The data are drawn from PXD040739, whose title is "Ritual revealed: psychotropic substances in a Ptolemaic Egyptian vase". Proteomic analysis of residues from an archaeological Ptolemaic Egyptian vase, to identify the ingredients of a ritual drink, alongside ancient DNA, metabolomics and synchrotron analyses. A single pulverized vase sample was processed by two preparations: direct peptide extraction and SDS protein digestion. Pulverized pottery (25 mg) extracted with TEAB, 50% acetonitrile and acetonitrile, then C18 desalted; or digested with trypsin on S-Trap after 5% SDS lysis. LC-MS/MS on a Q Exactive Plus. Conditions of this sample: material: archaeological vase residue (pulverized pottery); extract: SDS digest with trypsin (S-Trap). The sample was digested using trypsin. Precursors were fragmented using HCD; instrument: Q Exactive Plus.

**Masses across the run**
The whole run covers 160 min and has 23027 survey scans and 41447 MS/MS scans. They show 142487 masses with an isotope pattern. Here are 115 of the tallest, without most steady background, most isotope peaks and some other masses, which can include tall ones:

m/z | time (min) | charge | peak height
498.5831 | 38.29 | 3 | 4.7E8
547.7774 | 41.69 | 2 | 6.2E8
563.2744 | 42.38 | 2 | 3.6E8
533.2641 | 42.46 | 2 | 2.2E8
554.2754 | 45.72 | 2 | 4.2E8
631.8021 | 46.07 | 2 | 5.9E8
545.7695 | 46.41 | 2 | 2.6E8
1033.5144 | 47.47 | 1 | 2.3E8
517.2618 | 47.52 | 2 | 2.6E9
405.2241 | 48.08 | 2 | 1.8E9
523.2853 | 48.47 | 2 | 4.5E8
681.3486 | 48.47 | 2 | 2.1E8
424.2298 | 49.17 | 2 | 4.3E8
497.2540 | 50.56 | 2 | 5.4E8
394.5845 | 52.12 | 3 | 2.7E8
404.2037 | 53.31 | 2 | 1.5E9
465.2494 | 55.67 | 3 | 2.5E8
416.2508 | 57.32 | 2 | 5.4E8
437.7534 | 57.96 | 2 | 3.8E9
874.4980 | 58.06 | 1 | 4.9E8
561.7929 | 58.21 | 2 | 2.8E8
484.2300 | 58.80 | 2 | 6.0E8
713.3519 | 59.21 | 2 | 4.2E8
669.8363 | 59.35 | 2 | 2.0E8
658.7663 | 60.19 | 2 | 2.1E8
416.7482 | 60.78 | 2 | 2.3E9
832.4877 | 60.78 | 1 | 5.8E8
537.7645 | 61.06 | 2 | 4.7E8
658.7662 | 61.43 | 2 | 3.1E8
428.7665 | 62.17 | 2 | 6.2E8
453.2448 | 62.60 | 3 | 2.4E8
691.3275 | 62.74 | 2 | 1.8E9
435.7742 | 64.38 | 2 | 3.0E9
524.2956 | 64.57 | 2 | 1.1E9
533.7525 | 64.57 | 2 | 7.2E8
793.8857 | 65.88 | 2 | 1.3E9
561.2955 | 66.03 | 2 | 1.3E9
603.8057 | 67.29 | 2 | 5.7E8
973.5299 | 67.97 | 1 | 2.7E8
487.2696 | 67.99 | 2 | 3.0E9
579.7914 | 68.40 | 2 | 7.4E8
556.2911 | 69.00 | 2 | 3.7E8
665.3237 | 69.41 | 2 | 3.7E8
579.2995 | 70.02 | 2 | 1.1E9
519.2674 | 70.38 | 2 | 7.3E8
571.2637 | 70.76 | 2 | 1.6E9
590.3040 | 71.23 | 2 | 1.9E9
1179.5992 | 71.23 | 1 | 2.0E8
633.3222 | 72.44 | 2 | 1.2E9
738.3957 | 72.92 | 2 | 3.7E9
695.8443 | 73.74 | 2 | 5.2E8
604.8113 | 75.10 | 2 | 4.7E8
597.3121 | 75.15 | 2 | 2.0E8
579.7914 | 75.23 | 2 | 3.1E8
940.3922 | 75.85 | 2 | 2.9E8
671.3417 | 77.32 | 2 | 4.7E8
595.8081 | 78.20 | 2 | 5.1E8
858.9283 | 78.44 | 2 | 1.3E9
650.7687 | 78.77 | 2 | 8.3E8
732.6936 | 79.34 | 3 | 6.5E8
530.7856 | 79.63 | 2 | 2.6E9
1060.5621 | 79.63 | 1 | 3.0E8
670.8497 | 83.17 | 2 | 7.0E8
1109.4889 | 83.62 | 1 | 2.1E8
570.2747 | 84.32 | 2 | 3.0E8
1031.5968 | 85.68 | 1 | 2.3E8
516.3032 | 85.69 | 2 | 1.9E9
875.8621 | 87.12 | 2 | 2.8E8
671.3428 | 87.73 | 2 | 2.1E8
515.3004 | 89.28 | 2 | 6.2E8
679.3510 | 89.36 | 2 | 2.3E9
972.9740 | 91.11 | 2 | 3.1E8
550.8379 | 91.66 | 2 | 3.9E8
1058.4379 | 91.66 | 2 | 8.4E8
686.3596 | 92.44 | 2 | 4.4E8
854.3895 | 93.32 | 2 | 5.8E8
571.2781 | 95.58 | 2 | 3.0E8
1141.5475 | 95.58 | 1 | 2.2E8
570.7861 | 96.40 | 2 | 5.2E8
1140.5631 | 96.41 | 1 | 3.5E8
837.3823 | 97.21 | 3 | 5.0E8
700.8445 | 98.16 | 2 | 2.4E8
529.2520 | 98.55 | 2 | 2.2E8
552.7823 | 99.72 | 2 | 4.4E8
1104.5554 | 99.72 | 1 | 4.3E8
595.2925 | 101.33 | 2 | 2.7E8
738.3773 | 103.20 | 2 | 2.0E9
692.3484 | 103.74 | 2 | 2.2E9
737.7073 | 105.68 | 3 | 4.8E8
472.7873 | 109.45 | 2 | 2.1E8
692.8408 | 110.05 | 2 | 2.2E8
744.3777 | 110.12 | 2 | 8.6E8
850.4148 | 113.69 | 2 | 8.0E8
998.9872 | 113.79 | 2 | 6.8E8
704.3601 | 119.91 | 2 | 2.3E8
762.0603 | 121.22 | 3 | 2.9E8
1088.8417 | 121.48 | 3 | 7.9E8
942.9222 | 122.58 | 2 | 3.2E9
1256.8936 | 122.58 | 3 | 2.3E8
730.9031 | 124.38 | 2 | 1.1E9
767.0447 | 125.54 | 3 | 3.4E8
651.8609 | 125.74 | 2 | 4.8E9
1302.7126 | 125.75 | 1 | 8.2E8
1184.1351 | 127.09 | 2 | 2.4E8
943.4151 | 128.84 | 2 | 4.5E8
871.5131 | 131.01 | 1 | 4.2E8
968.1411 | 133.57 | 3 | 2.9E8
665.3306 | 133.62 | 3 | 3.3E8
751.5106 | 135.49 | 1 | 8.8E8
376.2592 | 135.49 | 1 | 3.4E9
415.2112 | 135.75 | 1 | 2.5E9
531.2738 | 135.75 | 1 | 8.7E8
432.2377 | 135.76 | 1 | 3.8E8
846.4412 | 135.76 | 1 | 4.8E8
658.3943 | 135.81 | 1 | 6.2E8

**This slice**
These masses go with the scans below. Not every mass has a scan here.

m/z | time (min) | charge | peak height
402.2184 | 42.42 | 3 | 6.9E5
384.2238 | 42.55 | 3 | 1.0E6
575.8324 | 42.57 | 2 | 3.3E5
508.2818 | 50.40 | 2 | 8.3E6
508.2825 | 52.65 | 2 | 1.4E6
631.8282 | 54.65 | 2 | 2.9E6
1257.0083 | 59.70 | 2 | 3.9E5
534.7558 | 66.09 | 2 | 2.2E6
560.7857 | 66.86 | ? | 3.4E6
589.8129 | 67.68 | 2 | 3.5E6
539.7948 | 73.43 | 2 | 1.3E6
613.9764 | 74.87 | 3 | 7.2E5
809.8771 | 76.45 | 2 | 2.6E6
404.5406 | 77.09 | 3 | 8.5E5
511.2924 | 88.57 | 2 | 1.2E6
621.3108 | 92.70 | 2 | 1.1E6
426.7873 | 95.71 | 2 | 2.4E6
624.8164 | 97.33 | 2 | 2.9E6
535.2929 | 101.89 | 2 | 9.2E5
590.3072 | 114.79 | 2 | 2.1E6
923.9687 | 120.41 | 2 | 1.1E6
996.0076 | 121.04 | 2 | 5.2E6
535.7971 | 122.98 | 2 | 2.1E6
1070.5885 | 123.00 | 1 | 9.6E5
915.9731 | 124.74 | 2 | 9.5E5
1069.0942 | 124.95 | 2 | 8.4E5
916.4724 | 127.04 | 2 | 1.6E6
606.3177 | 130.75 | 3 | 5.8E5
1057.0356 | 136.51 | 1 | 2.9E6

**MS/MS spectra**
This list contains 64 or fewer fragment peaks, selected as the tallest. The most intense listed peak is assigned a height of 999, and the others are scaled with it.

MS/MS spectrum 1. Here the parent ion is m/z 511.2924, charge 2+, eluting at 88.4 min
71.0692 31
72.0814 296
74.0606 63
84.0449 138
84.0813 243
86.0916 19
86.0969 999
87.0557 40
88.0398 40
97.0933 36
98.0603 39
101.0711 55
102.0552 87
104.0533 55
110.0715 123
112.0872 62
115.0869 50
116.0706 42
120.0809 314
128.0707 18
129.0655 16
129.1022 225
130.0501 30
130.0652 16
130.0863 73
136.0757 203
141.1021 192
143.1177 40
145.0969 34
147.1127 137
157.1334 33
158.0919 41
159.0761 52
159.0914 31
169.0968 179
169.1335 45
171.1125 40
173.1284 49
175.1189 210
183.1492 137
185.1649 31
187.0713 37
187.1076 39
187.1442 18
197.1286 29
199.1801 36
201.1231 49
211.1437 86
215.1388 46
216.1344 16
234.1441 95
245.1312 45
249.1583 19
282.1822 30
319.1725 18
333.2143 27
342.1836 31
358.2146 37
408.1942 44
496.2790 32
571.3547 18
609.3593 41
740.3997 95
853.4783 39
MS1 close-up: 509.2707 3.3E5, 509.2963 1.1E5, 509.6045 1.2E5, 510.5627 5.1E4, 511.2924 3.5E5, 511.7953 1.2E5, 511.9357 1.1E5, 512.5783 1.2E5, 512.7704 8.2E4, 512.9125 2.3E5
Interpretation: APLMLYVSK
Match confidence: high
Labelled peaks:
147.1127  y1 +K
234.1441  y2 +S
333.2143  y3 +V
496.2790  y4 +Y
609.3593  y5 +L
740.3997  y6 +M
853.4783  y7 +L
169.0968  b2 +AP
282.1822  b3 +L
129.1022  y1-H2O
130.0863  y1-NH3
216.1344  y2-H2O
141.1021  a2
183.1492  internal PL-CO
187.1076  internal VS
211.1437  internal PL
245.1312  internal LM
342.1836  internal PLM
358.2146  internal LML
408.1942  internal MLY
72.0814  immonium V
84.0813  immonium K-NH3
86.0969  immonium L/I
104.0533  immonium M
136.0757  immonium Y

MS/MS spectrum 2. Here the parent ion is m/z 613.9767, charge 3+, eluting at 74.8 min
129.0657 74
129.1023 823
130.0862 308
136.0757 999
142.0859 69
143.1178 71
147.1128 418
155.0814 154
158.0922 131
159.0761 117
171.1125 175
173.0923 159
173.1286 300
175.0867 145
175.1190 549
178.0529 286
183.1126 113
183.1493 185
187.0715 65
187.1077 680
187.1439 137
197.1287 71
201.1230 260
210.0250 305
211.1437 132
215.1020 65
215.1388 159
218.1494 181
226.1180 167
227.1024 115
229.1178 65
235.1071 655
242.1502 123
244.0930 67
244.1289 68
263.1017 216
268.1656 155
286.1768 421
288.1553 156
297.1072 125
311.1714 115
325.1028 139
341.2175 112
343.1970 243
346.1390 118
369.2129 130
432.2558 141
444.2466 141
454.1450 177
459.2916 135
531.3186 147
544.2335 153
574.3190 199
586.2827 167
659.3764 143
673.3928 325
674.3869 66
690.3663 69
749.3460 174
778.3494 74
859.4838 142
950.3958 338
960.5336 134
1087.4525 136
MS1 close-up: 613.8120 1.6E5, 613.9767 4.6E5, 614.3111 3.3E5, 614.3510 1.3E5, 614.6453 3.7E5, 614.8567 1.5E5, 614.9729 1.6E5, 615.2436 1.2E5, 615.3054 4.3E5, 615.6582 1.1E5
Interpretation: KDVDGAYMTK(cm)VDLQAK
Match confidence: medium
Labelled peaks:
147.1128  y1 +K
218.1494  y2 +A
459.2916  y4 +LQ
574.3190  y5 +D
673.3928  y6 +V
859.4838  y7 +K(cm)
960.5336  y8 +T
244.1289  b2 +KD
343.1970  b3 +V
586.2827  b6 +DGA
749.3460  b7 +Y
129.1023  y1-H2O
130.0862  y1-NH3
201.1230  y2-NH3
226.1180  b2-H2O
227.1024  b2-NH3
244.0930  internal DGA
136.0757  immonium Y

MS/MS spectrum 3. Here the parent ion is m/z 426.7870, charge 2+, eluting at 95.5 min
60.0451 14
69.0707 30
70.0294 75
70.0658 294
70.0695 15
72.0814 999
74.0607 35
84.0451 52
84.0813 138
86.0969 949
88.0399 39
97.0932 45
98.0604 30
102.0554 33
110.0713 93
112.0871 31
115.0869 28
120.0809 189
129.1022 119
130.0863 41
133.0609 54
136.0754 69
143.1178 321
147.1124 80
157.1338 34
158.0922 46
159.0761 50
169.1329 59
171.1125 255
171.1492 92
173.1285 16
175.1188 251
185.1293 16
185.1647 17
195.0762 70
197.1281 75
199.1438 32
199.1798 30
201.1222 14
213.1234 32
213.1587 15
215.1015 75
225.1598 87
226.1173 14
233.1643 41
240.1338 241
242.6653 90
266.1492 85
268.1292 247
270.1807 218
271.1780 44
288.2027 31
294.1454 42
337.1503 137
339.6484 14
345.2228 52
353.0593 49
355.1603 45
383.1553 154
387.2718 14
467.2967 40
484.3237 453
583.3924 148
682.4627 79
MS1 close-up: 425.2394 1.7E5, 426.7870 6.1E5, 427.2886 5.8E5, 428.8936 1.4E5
Interpretation: GLVVPVIR
Match confidence: low
Competing matches: GLVVPVLR, low
Labelled peaks under the best match:
175.1188  y1 +R
288.2027  y2 +I
387.2718  y3 +V
484.3237  y4 +P
242.6653  y4^2+
583.3924  y5 +V
682.4627  y6 +V
171.1125  b2 +GL
270.1807  b3 +V
158.0922  y1-NH3
271.1780  y2-NH3
467.2967  y4-NH3
143.1178  a2
169.1329  internal VP-CO
171.1492  internal VV-CO
185.1647  internal LV-CO
197.1281  internal VP
199.1438  internal VV
213.1587  internal LV
70.0658  immonium P
72.0814  immonium V
86.0969  immonium L/I
112.0871  immonium R-NH3

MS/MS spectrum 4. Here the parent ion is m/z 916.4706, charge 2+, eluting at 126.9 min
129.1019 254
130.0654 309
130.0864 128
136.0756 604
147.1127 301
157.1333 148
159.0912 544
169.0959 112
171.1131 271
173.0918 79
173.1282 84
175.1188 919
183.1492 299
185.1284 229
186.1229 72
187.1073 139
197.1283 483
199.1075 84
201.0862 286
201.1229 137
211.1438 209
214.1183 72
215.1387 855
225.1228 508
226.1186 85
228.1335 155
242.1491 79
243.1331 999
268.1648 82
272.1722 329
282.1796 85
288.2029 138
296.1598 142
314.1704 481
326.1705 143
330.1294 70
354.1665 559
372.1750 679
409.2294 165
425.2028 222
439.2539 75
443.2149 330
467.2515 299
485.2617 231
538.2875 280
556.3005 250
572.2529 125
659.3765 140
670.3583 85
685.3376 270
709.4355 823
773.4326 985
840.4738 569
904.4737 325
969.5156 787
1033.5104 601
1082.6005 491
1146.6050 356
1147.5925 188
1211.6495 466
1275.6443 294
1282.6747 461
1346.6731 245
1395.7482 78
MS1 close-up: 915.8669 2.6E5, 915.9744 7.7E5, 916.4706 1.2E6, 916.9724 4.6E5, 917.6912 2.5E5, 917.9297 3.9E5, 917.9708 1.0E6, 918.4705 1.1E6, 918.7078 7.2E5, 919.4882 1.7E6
Interpretation: EIELAEIEMPGLM(ox)AIR as its M+1 isotope
Match confidence: low
Competing matches: EIELAEIEMP(ox)GLMAIR as its M+1 isotope, low
Labelled peaks under the best match:
175.1188  y1 +R
288.2029  y2 +I
773.4326  y7
904.4737  y8 +M
1033.5104  y9 +E
1146.6050  y10 +I
1275.6443  y11 +E
1346.6731  y12 +A
243.1331  b2 +EI
372.1750  b3 +E
485.2617  b4 +L
556.3005  b5 +A
685.3376  b6 +E
709.4355  y7-CH4SO
840.4738  y8-CH4SO
969.5156  y9-CH4SO
1082.6005  y10-CH4SO
1211.6495  y11-CH4SO
1282.6747  y12-CH4SO
225.1228  b2-H2O
354.1665  b3-H2O
467.2515  b4-H2O
538.2875  b5-H2O
215.1387  a2
157.1333  internal LA-CO
171.1131  internal GL
173.0918  internal AE-CO
185.1284  internal LA
201.0862  internal AE
268.1648  internal PGL
296.1598  internal ELA-H2O
314.1704  internal ELA
443.2149  internal ELAE

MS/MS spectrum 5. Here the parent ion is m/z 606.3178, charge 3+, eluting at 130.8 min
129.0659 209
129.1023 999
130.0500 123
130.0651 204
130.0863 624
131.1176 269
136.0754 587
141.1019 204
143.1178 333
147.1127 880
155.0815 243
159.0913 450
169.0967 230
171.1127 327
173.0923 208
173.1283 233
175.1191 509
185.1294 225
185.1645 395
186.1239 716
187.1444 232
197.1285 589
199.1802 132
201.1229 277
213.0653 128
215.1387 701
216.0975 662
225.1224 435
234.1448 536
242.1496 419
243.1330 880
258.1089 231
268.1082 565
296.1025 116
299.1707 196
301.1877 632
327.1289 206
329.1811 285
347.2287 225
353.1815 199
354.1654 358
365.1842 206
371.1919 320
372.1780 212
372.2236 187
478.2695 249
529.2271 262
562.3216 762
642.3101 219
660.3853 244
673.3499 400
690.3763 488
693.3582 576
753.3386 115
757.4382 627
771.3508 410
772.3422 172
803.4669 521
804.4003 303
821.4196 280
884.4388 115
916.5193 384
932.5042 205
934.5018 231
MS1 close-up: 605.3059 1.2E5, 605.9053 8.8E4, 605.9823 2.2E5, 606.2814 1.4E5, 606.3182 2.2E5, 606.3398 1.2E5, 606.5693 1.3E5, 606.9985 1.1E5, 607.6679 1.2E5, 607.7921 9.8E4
Interpretation: EIELAEIEMPGLMAIR as its M+2 isotope
Match confidence: medium
Labelled peaks:
175.1191  y1 +R
660.3853  y6
757.4382  y7 +P
243.1330  b2 +EI
372.1780  b3 +E
225.1224  b2-H2O
354.1654  b3-H2O
215.1387  a2

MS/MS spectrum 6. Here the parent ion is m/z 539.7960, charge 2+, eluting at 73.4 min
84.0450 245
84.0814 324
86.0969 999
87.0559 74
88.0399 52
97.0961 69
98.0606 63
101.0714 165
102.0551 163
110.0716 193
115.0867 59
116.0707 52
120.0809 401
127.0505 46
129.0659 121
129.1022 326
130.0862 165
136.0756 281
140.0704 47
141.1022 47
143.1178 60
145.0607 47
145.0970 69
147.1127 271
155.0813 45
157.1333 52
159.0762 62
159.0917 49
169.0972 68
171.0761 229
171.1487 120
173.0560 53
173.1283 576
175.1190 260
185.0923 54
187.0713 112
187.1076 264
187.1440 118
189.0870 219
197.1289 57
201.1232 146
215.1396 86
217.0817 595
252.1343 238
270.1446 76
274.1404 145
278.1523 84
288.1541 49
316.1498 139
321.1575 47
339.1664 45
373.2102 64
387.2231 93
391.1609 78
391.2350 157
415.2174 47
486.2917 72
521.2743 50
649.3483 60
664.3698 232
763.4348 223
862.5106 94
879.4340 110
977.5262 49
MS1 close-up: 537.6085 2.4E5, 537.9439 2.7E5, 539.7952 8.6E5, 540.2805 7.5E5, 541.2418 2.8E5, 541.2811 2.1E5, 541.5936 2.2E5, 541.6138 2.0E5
Interpretation: TDVVSK(cm)IMK
Match confidence: medium
Labelled peaks:
147.1127  y1 +K
278.1523  y2 +M
391.2350  y3 +I
664.3698  y5 +SK(cm)
763.4348  y6 +V
862.5106  y7 +V
977.5262  y8 +D
217.0817  b2 +TD
316.1498  b3 +V
415.2174  b4 +V
129.1022  y1-H2O
130.0862  y1-NH3
189.0870  a2
288.1541  a3
387.2231  a4
373.2102  internal VSK(cm)
486.2917  internal VSK(cm)I
84.0814  immonium K-NH3
86.0969  immonium L/I
88.0399  immonium D

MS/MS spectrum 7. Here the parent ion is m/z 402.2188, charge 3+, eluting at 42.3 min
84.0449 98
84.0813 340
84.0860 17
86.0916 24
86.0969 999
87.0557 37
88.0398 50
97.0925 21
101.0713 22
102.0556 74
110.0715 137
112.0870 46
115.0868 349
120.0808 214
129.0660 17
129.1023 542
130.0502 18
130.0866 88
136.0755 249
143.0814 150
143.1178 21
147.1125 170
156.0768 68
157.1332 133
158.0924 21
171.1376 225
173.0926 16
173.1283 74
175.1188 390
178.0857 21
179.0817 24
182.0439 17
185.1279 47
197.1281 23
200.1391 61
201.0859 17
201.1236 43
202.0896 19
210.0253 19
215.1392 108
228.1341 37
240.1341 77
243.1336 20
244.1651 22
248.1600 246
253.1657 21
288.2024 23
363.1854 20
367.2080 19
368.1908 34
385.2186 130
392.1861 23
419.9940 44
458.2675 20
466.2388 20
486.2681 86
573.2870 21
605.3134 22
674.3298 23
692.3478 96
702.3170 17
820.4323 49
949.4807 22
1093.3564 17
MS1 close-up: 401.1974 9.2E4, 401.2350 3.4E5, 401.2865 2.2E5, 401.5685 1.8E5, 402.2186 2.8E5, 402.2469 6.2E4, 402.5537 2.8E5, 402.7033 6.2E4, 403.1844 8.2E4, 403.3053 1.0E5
Interpretation: AALEKSLEDTK
Match confidence: high
Labelled peaks:
147.1125  y1 +K
248.1600  y2 +T
363.1854  y3 +D
605.3134  y5 +LE
692.3478  y6 +S
820.4323  y7 +K
949.4807  y8 +E
143.0814  b2 +AA
129.1023  y1-H2O
130.0866  y1-NH3
173.0926  y3-H2O^2+
674.3298  y6-H2O
466.2388  y8-H2O^2+
115.0868  a2
84.0449  immonium E-H2O
84.0813  immonium K-NH3
86.0969  immonium L/I
88.0398  immonium D
102.0556  immonium E

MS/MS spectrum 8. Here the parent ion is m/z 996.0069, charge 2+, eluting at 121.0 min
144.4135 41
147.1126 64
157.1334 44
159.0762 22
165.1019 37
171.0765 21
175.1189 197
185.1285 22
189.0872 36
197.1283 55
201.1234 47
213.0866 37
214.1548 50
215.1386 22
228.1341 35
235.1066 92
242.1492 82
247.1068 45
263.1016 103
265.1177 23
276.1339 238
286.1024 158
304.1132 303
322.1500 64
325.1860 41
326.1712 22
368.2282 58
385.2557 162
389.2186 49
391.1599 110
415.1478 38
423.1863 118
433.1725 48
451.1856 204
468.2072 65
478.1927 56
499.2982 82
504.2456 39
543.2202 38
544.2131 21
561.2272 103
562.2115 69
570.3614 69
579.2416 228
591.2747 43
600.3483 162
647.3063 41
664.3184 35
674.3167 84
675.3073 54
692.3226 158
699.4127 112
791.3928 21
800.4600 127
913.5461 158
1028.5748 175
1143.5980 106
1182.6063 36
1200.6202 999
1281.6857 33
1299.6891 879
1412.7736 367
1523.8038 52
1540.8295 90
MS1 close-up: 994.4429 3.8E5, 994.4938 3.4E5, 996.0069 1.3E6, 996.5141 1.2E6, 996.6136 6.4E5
Interpretation: TSDFQIVGDDLTVTNPLR
Match confidence: high
Labelled peaks:
175.1189  y1 +R
385.2557  y3 +PL
499.2982  y4 +N
600.3483  y5 +T
699.4127  y6 +V
800.4600  y7 +T
913.5461  y8 +L
1028.5748  y9 +D
1143.5980  y10 +D
1200.6202  y11 +G
1299.6891  y12 +V
1412.7736  y13 +I
1540.8295  y14 +Q
189.0872  b2 +TS
304.1132  b3 +D
451.1856  b4 +F
579.2416  b5 +Q
692.3226  b6 +I
791.3928  b7 +V
368.2282  y3-NH3
1182.6063  y11-H2O
1281.6857  y12-H2O
1523.8038  y14-NH3
171.0765  b2-H2O
286.1024  b3-H2O
433.1725  b4-H2O
561.2272  b5-H2O
562.2115  b5-NH3
674.3167  b6-H2O
423.1863  a4
197.1283  internal LT-H2O
201.1234  internal TV
214.1548  internal QI-CO
215.1386  internal LT
235.1066  internal DF-CO
242.1492  internal QI
263.1016  internal DF
276.1339  internal FQ
325.1860  internal NPL
389.2186  internal FQI
391.1599  internal DFQ
478.1927  internal SDFQ
504.2456  internal DFQI

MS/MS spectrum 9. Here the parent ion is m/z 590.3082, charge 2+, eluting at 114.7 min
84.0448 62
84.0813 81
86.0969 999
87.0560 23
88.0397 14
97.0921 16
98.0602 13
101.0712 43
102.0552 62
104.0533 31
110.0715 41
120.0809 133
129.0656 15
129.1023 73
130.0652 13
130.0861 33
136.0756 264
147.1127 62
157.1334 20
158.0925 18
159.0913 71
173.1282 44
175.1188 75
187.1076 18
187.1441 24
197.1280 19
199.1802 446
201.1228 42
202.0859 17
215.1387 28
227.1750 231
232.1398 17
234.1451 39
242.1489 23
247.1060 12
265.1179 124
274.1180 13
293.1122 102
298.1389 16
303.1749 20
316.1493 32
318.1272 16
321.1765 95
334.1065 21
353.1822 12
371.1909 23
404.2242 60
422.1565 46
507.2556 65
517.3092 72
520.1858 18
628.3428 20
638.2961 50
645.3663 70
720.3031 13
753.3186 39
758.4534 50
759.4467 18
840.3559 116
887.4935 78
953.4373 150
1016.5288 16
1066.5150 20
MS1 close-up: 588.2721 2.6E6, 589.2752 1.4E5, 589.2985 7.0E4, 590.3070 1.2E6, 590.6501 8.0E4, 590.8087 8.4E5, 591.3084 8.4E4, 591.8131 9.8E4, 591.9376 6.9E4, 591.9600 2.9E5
Interpretation: YEELQITAGR
Match confidence: fairly high
Labelled peaks:
175.1188  y1 +R
232.1398  y2 +G
303.1749  y3 +A
404.2242  y4 +T
517.3092  y5 +I
645.3663  y6 +Q
758.4534  y7 +L
887.4935  y8 +E
1016.5288  y9 +E
293.1122  b2 +YE
422.1565  b3 +E
158.0925  y1-NH3
628.3428  y6-NH3
265.1179  a2
129.0656  internal AG
187.1441  internal IT-CO
197.1280  internal IT-H2O
215.1387  internal IT
242.1489  internal LQ
353.1822  internal ELQ-H2O
371.1909  internal ELQ
84.0448  immonium E-H2O
86.0969  immonium L/I
101.0712  immonium Q
102.0552  immonium E
136.0756  immonium Y

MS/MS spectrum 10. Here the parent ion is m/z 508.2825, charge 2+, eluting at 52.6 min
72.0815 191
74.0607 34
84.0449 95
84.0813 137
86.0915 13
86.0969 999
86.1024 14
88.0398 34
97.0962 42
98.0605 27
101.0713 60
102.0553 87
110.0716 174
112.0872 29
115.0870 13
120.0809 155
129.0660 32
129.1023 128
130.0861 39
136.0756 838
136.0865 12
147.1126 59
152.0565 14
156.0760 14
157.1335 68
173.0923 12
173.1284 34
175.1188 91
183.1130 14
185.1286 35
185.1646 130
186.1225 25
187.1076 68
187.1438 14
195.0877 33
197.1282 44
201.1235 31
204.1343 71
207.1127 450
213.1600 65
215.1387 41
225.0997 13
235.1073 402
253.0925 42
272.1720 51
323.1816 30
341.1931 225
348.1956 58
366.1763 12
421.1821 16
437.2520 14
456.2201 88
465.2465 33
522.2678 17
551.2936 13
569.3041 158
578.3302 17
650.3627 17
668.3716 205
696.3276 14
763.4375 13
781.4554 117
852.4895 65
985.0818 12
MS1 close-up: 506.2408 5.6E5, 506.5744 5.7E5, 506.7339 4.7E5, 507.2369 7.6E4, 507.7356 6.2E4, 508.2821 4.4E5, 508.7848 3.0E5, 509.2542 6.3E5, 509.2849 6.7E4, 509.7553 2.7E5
Interpretation: YAIVLDHGK
Match confidence: high
Labelled peaks:
147.1126  y1 +K
204.1343  y2 +G
341.1931  y3 +H
456.2201  y4 +D
569.3041  y5 +L
668.3716  y6 +V
781.4554  y7 +I
852.4895  y8 +A
235.1073  b2 +YA
348.1956  b3 +I
129.1023  y1-H2O
130.0861  y1-NH3
186.1225  y2-H2O
187.1076  y2-NH3
323.1816  y3-H2O
551.2936  y5-H2O
650.3627  y6-H2O
207.1127  a2
157.1335  internal AI-CO
185.1286  internal AI
185.1646  internal IV-CO
195.0877  internal HG
213.1600  internal IV
225.0997  internal DH-CO
253.0925  internal DH
366.1763  internal LDH
465.2465  internal VLDH
72.0815  immonium V
84.0813  immonium K-NH3
86.0969  immonium L/I
88.0398  immonium D
110.0716  immonium H
136.0756  immonium Y

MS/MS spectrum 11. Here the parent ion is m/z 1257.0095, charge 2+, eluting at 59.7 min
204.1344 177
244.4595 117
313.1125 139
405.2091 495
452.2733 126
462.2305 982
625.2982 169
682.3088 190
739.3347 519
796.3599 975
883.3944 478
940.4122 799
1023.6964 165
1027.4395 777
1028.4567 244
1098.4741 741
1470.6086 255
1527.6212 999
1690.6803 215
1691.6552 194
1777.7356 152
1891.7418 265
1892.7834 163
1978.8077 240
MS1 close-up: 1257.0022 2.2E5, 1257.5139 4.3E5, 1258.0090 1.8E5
Interpretation: SGFGGESGGSYGGGEEASGSGGGYGGGSGK
Match confidence: high
Labelled peaks:
204.1344  y2 +GK
405.2091  y5 +GGS
462.2305  y6 +G
625.2982  y7 +Y
682.3088  y8 +G
739.3347  y9 +G
796.3599  y10 +G
883.3944  y11 +S
940.4122  y12 +G
1027.4395  y13 +S
1098.4741  y14 +A
1470.6086  y18
1527.6212  y19 +G
1690.6803  y20 +Y
1777.7356  y21 +S
1891.7418  y23 +GG
1978.8077  y24 +S

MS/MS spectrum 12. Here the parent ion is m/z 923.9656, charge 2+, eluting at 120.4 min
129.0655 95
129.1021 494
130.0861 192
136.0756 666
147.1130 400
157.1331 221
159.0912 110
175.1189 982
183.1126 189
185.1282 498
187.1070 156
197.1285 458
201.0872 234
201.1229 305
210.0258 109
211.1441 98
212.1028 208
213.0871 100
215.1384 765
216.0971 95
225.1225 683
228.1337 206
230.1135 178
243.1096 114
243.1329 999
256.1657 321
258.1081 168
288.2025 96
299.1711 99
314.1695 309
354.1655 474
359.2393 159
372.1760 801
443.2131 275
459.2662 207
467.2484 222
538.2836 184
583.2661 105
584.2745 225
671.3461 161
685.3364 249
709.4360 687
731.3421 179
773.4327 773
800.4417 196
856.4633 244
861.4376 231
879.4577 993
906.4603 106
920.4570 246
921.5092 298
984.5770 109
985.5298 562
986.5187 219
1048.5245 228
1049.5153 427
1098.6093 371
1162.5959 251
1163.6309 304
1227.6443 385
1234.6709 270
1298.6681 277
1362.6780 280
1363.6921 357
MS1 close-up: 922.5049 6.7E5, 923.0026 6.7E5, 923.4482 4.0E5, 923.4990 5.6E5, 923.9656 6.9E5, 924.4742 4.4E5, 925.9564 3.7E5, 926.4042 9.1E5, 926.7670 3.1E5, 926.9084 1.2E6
Interpretation: EIELAEIEM(ox)PGLM(ox)AIR
Match confidence: fairly high
Labelled peaks:
175.1189  y1 +R
288.2025  y2 +I
359.2393  y3 +A
773.4327  y7
1049.5153  y9 +EM(ox)
1162.5959  y10 +I
1362.6780  y12 +AE
243.1329  b2 +EI
372.1760  b3 +E
685.3364  b6 +LAE
709.4360  y7-CH4SO
1227.6443  y11-CH4SO
1298.6681  y12-CH4SO
225.1225  b2-H2O
354.1655  b3-H2O
467.2484  b4-H2O
538.2836  b5-H2O
215.1384  a2
314.1695  internal ELA
443.2131  internal ELAE
1363.6921  y12 isotope

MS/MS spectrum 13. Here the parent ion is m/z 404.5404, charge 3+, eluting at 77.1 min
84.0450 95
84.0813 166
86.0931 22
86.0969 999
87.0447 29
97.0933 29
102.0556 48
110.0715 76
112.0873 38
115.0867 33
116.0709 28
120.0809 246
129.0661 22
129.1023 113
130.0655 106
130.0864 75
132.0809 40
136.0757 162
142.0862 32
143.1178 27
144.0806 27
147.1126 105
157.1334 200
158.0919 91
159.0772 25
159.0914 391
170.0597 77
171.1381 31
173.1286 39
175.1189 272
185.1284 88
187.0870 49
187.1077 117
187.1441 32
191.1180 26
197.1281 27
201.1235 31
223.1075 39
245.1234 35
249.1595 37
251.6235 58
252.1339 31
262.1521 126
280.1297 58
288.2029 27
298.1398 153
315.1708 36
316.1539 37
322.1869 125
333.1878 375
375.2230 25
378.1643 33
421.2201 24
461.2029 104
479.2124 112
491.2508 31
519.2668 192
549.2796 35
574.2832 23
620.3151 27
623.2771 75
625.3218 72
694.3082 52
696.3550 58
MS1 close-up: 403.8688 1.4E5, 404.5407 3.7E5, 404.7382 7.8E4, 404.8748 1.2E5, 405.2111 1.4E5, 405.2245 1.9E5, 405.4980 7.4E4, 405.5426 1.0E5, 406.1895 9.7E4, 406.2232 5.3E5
Interpretation: EK(cm)YLTWASR
Match confidence: medium
Labelled peaks:
175.1189  y1 +R
262.1521  y2 +S
333.1878  y3 +A
519.2668  y4 +W
620.3151  y5 +T
316.1539  b2 +EK(cm)
479.2124  b3 +Y
158.0919  y1-NH3
245.1234  y2-NH3
251.6235  y4-NH3^2+
298.1398  b2-H2O
461.2029  b3-H2O
574.2832  b4-H2O
102.0556  a1
159.0772  internal AS
84.0450  immonium E-H2O
86.0969  immonium L/I
112.0873  immonium R-NH3
136.0757  immonium Y
159.0914  immonium W

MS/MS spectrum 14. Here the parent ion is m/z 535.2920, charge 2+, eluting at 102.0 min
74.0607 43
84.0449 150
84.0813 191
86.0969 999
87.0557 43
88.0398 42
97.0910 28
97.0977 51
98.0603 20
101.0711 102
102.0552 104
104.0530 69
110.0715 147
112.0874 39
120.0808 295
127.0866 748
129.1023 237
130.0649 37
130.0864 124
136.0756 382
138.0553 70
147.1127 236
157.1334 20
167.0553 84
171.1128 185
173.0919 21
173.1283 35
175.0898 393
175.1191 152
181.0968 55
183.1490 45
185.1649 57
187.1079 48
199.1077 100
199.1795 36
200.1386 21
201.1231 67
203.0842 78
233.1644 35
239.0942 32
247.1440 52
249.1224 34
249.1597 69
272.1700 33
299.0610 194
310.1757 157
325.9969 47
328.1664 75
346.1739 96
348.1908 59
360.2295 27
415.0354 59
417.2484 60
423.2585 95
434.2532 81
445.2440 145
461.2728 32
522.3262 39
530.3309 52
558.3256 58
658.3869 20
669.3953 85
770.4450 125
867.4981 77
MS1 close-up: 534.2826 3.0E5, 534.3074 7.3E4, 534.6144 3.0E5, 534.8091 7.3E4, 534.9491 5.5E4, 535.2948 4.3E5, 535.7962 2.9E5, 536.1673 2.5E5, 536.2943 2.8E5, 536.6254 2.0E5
Interpretation: AMPTFVLYK
Match confidence: high
Labelled peaks:
147.1127  y1 +K
310.1757  y2 +Y
423.2585  y3 +L
522.3262  y4 +V
669.3953  y5 +F
770.4450  y6 +T
867.4981  y7 +P
434.2532  y7^2+
203.0842  b2 +AM
129.1023  y1-H2O
130.0864  y1-NH3
175.0898  a2
171.1128  internal PT-CO
181.0968  internal PT-H2O
199.1077  internal PT
247.1440  internal FV
249.1224  internal TF
328.1664  internal PTF-H2O
346.1739  internal PTF
348.1908  internal TFV
360.2295  internal FVL
445.2440  internal PTFV
461.2728  internal TFVL
558.3256  internal PTFVL
74.0607  immonium T
84.0813  immonium K-NH3
86.0969  immonium L/I
104.0530  immonium M
120.0808  immonium F
136.0756  immonium Y

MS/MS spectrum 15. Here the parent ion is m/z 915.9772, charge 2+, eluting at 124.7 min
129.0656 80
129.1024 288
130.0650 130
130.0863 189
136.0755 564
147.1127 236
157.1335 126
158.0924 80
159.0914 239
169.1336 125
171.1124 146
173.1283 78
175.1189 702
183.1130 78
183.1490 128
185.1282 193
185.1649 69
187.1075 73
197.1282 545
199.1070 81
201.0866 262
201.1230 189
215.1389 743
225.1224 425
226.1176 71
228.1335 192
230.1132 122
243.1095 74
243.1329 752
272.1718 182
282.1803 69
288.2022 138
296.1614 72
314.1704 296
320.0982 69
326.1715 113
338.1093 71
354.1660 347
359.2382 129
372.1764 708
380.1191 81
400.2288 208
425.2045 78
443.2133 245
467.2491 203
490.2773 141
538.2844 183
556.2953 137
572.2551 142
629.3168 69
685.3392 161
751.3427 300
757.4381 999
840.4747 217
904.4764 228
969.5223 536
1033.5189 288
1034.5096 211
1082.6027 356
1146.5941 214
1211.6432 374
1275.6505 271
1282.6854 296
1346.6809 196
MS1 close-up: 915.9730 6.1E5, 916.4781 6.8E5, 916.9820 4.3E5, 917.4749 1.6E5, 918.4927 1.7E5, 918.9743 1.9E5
Compared with scan 12, this peptide measures about 15.98 Da lighter. Recurring here: scan 12's b2, b3, b6, y1, y2 and y3. Shifted by that mass: scan 12's y7 to 757.4381, y9 to 1033.5189, y10 to 1146.5941, y12 to 1346.6809.
Interpretation: EIELAEIEM(ox)PGLMAIR
Match confidence: fairly high
Labelled peaks:
175.1189  y1 +R
288.2022  y2 +I
359.2382  y3 +A
490.2773  y4 +M
757.4381  y7 +PGL
904.4764  y8 +M(ox)
1033.5189  y9 +E
1146.5941  y10 +I
1275.6505  y11 +E
1346.6809  y12 +A
243.1329  b2 +EI
372.1764  b3 +E
556.2953  b5 +LA
685.3392  b6 +E
158.0924  y1-NH3
840.4747  y8-CH4SO
969.5223  y9-CH4SO
1082.6027  y10-CH4SO
1211.6432  y11-CH4SO
629.3168  y11-H2O^2+
1282.6854  y12-CH4SO
225.1224  b2-H2O
354.1660  b3-H2O
467.2491  b4-H2O
538.2844  b5-H2O
215.1389  a2
157.1335  internal LA-CO
171.1124  internal GL
185.1282  internal LA
201.0866  internal AE
296.1614  internal ELA-H2O
314.1704  internal ELA
443.2133  internal ELAE

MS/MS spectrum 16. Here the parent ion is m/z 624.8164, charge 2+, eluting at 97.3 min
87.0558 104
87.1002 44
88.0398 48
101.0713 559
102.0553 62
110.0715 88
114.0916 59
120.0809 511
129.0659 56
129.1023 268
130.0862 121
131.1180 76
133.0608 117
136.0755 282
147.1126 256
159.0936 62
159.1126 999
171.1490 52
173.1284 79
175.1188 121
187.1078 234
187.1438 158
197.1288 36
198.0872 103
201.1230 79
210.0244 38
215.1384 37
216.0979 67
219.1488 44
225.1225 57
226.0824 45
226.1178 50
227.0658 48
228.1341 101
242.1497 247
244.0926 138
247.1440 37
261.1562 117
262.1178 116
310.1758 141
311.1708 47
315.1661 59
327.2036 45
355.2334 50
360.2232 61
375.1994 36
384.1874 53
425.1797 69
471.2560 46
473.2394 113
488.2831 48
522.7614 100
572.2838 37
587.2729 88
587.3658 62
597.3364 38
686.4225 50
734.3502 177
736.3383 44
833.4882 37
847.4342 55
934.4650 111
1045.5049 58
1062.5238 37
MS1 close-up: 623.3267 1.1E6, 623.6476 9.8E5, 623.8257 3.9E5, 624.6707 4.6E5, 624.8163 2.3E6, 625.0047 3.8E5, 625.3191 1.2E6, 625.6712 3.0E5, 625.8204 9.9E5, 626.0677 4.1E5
Interpretation: SVQSIFNYYK
Match confidence: high
Labelled peaks:
147.1126  y1 +K
310.1758  y2 +Y
473.2394  y3 +Y
734.3502  y5 +FN
847.4342  y6 +I
934.4650  y7 +S
1062.5238  y8 +Q
187.1078  b2 +SV
315.1661  b3 +Q
129.1023  y1-H2O
130.0862  y1-NH3
1045.5049  y8-NH3
522.7614  y8-H2O^2+
384.1874  b4-H2O
159.1126  a2
173.1284  internal SI-CO
198.0872  internal QS-H2O
201.1230  internal SI
216.0979  internal QS
228.1341  internal VQ
262.1178  internal FN
375.1994  internal IFN
425.1797  internal FNY
87.0558  immonium N
101.0713  immonium Q
120.0809  immonium F
136.0755  immonium Y

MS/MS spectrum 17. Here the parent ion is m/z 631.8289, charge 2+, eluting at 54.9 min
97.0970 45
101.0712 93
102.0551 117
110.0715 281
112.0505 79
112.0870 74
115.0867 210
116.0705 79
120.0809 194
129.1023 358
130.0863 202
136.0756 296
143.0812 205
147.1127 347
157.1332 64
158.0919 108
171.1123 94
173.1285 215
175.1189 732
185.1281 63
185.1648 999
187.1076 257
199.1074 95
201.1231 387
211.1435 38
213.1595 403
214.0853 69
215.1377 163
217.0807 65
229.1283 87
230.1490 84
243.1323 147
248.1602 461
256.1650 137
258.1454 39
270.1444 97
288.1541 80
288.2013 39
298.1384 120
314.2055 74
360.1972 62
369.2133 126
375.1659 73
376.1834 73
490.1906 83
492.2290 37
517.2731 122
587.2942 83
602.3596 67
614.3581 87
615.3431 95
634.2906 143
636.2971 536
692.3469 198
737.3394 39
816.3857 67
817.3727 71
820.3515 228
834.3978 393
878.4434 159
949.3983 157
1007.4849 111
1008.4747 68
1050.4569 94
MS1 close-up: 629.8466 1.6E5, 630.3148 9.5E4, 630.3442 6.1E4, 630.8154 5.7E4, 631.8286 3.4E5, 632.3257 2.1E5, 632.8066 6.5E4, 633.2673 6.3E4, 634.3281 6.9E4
Relative to scan 7, the neutral mass is about 58.01 Da heavier. Shared peaks include scan 7's b2, y1, y2 and y6. Moved by the same mass: scan 7's y7 to 878.4434, y8 to 1007.4849.
Interpretation: AALEK(cm)SLEDTK
Match confidence: medium
Labelled peaks:
147.1127  y1 +K
248.1602  y2 +T
492.2290  y4 +ED
692.3469  y6 +SL
878.4434  y7 +K(cm)
1007.4849  y8 +E
143.0812  b2 +AA
256.1650  b3 +L
129.1023  y1-H2O
130.0863  y1-NH3
230.1490  y2-H2O
115.0867  a2
102.0551  immonium E

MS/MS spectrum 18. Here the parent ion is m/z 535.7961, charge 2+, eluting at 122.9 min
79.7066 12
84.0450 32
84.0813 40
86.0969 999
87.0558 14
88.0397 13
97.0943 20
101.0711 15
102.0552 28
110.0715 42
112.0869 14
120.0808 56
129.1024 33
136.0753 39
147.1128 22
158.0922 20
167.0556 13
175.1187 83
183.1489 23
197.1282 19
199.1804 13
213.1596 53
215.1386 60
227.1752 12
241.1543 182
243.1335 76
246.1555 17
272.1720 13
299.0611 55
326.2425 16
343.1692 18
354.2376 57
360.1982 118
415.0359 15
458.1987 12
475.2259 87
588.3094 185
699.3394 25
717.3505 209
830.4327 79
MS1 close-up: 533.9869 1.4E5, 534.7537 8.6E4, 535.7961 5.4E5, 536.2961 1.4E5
Interpretation: (fo)-VILEIDNAR
Match confidence: fairly high
Labelled peaks:
175.1187  y1 +R
246.1555  y2 +A
360.1982  y3 +N
475.2259  y4 +D
588.3094  y5 +I
717.3505  y6 +E
830.4327  y7 +L
241.1543  b2 +(fo)-VI
354.2376  b3 +L
158.0922  y1-NH3
343.1692  y3-NH3
458.1987  y4-NH3
699.3394  y6-H2O
213.1596  a2
326.2425  a3
199.1804  internal IL-CO
215.1386  internal LE-CO
227.1752  internal IL
243.1335  internal LE
84.0450  immonium E-H2O
86.0969  immonium L/I
87.0558  immonium N
88.0397  immonium D
102.0552  immonium E
112.0869  immonium R-NH3

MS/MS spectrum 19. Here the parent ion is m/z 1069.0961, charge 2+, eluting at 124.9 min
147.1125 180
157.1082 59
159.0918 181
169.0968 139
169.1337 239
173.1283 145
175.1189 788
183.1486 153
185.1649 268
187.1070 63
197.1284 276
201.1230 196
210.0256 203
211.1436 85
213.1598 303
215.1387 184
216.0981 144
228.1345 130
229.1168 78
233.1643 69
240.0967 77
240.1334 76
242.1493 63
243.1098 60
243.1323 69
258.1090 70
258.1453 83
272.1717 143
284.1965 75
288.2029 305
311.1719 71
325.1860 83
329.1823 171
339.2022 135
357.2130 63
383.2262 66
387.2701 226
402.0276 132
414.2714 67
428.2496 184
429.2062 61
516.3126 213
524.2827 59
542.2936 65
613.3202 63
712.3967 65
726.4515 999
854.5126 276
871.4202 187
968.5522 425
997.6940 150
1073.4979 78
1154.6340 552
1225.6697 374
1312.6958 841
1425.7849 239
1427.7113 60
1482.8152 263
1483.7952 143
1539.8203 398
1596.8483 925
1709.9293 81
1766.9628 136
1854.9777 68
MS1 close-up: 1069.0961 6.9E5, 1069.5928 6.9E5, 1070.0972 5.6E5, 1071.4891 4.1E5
Interpretation: VIASGLGGGLSAWNQPIEVIR
Match confidence: high
Labelled peaks:
175.1189  y1 +R
288.2029  y2 +I
387.2701  y3 +V
516.3126  y4 +E
726.4515  y6 +PI
854.5126  y7 +Q
968.5522  y8 +N
1154.6340  y9 +W
1225.6697  y10 +A
1312.6958  y11 +S
1425.7849  y12 +L
1482.8152  y13 +G
1539.8203  y14 +G
1596.8483  y15 +G
1709.9293  y16 +L
1766.9628  y17 +G
213.1598  b2 +VI
284.1965  b3 +A
428.2496  b5 +SG
712.3967  b9
157.1082  y1-H2O
185.1649  a2
173.1283  internal LS-CO
183.1486  internal PI-CO
201.1230  internal LS
211.1436  internal PI
215.1387  internal IE-CO
216.0981  internal ASG
228.1345  internal GLG
229.1168  internal EV
240.1334  internal SGL-H2O
243.1098  internal NQ
243.1323  internal IE
258.1453  internal SGL
329.1823  internal IASG
339.2022  internal QPI
159.0918  immonium W

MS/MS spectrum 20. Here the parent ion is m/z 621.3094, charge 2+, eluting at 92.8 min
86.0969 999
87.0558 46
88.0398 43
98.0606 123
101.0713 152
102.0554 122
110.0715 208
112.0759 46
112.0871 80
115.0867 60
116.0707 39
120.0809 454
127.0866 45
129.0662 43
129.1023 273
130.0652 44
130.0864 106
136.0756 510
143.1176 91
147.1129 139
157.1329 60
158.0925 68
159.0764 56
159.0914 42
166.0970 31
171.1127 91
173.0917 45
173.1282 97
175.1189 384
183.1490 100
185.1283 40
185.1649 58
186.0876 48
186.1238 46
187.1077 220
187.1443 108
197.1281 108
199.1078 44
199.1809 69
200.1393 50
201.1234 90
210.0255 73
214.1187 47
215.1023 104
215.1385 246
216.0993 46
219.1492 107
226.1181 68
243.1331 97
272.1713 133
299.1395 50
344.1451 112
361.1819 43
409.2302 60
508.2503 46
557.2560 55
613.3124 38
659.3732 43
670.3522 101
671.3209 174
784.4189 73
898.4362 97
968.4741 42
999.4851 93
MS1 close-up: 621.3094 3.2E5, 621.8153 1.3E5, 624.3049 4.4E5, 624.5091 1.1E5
Interpretation: ELTGGIYFGER
Match confidence: high
Labelled peaks:
175.1189  y1 +R
361.1819  y3 +GE
508.2503  y4 +F
898.4362  y8
999.4851  y9 +T
243.1331  b2 +EL
158.0925  y1-NH3
102.0554  a1
215.1385  a2
143.1176  internal GI-CO
159.0764  internal TG
171.1127  internal GI
216.0993  internal TGG
86.0969  immonium L/I
112.0871  immonium R-NH3
120.0809  immonium F
136.0756  immonium Y

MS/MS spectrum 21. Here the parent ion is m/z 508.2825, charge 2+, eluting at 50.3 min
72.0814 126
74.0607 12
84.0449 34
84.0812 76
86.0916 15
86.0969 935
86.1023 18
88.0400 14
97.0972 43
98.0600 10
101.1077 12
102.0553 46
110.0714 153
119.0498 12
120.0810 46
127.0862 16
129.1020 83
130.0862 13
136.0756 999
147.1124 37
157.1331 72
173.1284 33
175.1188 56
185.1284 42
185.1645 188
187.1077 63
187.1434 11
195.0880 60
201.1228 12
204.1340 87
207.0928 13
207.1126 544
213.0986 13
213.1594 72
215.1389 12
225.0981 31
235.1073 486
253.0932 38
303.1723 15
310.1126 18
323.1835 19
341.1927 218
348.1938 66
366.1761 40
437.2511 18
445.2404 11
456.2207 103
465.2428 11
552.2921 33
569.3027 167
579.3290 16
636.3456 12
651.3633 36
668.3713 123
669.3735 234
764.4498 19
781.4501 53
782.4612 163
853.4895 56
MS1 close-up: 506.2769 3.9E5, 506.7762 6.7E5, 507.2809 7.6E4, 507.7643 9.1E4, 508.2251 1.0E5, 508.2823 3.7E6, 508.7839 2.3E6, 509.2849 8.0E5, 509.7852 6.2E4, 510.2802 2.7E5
The same precursor as scan 10, but 2 min earlier. The peaks in common include that scan's b3, y1, y2, y3, y4, y5, y6 and y7.
Interpretation: YAIVLDHGK
Match confidence: high
Labelled peaks:
147.1124  y1 +K
204.1340  y2 +G
341.1927  y3 +H
456.2207  y4 +D
569.3027  y5 +L
668.3713  y6 +V
781.4501  y7 +I
235.1073  b2 +YA
348.1938  b3 +I
129.1020  y1-H2O
130.0862  y1-NH3
187.1077  y2-NH3
323.1835  y3-H2O
207.1126  a2
157.1331  internal AI-CO
185.1284  internal AI
185.1645  internal IV-CO
195.0880  internal HG
213.1594  internal IV
225.0981  internal DH-CO
253.0932  internal DH
310.1126  internal DHG
366.1761  internal LDH
465.2428  internal VLDH
72.0814  immonium V
84.0812  immonium K-NH3
86.0969  immonium L/I
88.0400  immonium D
101.1077  immonium K
110.0714  immonium H
136.0756  immonium Y

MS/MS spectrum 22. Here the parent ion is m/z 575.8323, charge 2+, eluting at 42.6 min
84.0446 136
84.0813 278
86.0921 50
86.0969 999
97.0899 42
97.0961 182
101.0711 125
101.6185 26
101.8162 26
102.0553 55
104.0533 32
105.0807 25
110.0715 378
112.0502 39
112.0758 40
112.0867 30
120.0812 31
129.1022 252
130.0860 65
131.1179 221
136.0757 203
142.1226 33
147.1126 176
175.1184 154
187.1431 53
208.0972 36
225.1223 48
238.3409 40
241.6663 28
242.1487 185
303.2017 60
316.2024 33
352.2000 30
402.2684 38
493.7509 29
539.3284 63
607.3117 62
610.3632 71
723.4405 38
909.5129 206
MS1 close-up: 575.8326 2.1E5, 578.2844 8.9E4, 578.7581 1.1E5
Interpretation: LQGEIAHVK(fo)K
Match confidence: fairly high
Labelled peaks:
147.1126  y1 +K
303.2017  y2 +K(fo)
402.2684  y3 +V
539.3284  y4 +H
610.3632  y5 +A
723.4405  y6 +I
909.5129  y8 +GE
242.1487  b2 +LQ
129.1022  y1-H2O
130.0860  y1-NH3
225.1223  b2-NH3
84.0446  immonium E-H2O
84.0813  immonium K-NH3
86.0969  immonium L/I
101.0711  immonium Q
102.0553  immonium E
110.0715  immonium H

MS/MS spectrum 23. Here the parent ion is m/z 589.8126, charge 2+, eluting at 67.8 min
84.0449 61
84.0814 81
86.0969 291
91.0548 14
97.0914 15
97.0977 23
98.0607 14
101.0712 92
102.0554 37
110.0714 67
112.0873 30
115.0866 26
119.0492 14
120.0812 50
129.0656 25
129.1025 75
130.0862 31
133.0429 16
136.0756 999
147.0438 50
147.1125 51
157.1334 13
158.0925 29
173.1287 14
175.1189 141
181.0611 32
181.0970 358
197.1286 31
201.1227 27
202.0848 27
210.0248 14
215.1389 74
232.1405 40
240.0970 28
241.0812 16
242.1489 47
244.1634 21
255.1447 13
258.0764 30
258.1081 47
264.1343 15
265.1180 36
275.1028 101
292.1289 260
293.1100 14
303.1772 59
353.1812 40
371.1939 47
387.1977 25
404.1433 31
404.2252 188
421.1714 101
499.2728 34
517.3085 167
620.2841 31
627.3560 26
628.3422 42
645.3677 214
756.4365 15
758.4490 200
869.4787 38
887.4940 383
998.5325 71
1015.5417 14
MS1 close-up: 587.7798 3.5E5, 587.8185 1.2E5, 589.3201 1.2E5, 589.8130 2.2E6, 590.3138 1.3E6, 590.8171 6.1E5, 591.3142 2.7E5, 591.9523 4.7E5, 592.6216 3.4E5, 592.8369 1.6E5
Interpretation: YQELQITAGR
Match confidence: high
Labelled peaks:
175.1189  y1 +R
232.1405  y2 +G
303.1772  y3 +A
404.2252  y4 +T
517.3085  y5 +I
645.3677  y6 +Q
758.4490  y7 +L
887.4940  y8 +E
292.1289  b2 +YQ
421.1714  b3 +E
158.0925  y1-NH3
387.1977  y4-NH3
627.3560  y6-H2O
628.3422  y6-NH3
869.4787  y8-H2O
998.5325  y9-NH3
499.2728  y9-H2O^2+
275.1028  b2-NH3
404.1433  b3-NH3
264.1343  a2
129.0656  internal AG
197.1286  internal IT-H2O
215.1389  internal IT
240.0970  internal QE-H2O
242.1489  internal LQ
258.1081  internal QE
353.1812  internal QEL-H2O
371.1939  internal QEL
84.0449  immonium E-H2O
86.0969  immonium L/I
101.0712  immonium Q
102.0554  immonium E
112.0873  immonium R-NH3
136.0756  immonium Y

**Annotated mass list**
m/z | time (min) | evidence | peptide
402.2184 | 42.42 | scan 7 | AALEKSLEDTK
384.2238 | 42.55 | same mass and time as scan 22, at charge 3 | LQGEIAHVK(fo)K
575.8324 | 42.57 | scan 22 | LQGEIAHVK(fo)K
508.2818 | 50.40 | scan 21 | YAIVLDHGK
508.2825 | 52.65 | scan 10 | YAIVLDHGK
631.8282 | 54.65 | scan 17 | AALEK(cm)SLEDTK (uncertain)
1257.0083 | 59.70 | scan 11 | SGFGGESGGSYGGGEEASGSGGGYGGGSGK
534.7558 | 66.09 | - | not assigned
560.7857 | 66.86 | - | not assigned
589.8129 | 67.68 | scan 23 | YQELQITAGR
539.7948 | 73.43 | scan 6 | TDVVSK(cm)IMK (uncertain)
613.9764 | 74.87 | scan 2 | KDVDGAYMTK(cm)VDLQAK (uncertain)
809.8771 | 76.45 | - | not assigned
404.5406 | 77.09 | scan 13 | EK(cm)YLTWASR (uncertain)
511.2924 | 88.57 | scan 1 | APLMLYVSK
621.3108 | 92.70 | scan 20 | ELTGGIYFGER
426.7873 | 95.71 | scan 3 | GLVVPVIR (I or L uncertain)
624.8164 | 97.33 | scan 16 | SVQSIFNYYK
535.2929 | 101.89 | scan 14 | AMPTFVLYK
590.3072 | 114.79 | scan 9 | YEELQITAGR
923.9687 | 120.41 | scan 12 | EIELAEIEM(ox)PGLM(ox)AIR
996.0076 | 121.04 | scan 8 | TSDFQIVGDDLTVTNPLR
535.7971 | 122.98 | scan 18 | (fo)-VILEIDNAR
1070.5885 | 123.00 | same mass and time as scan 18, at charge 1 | (fo)-VILEIDNAR
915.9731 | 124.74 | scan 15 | EIELAEIEM(ox)PGLMAIR
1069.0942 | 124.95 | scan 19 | VIASGLGGGLSAWNQPIEVIR
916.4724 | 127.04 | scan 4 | EIELAEIEMPGLM(ox)AIR as its M+1 isotope (site uncertain)
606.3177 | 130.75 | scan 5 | EIELAEIEMPGLMAIR as its M+2 isotope (uncertain)
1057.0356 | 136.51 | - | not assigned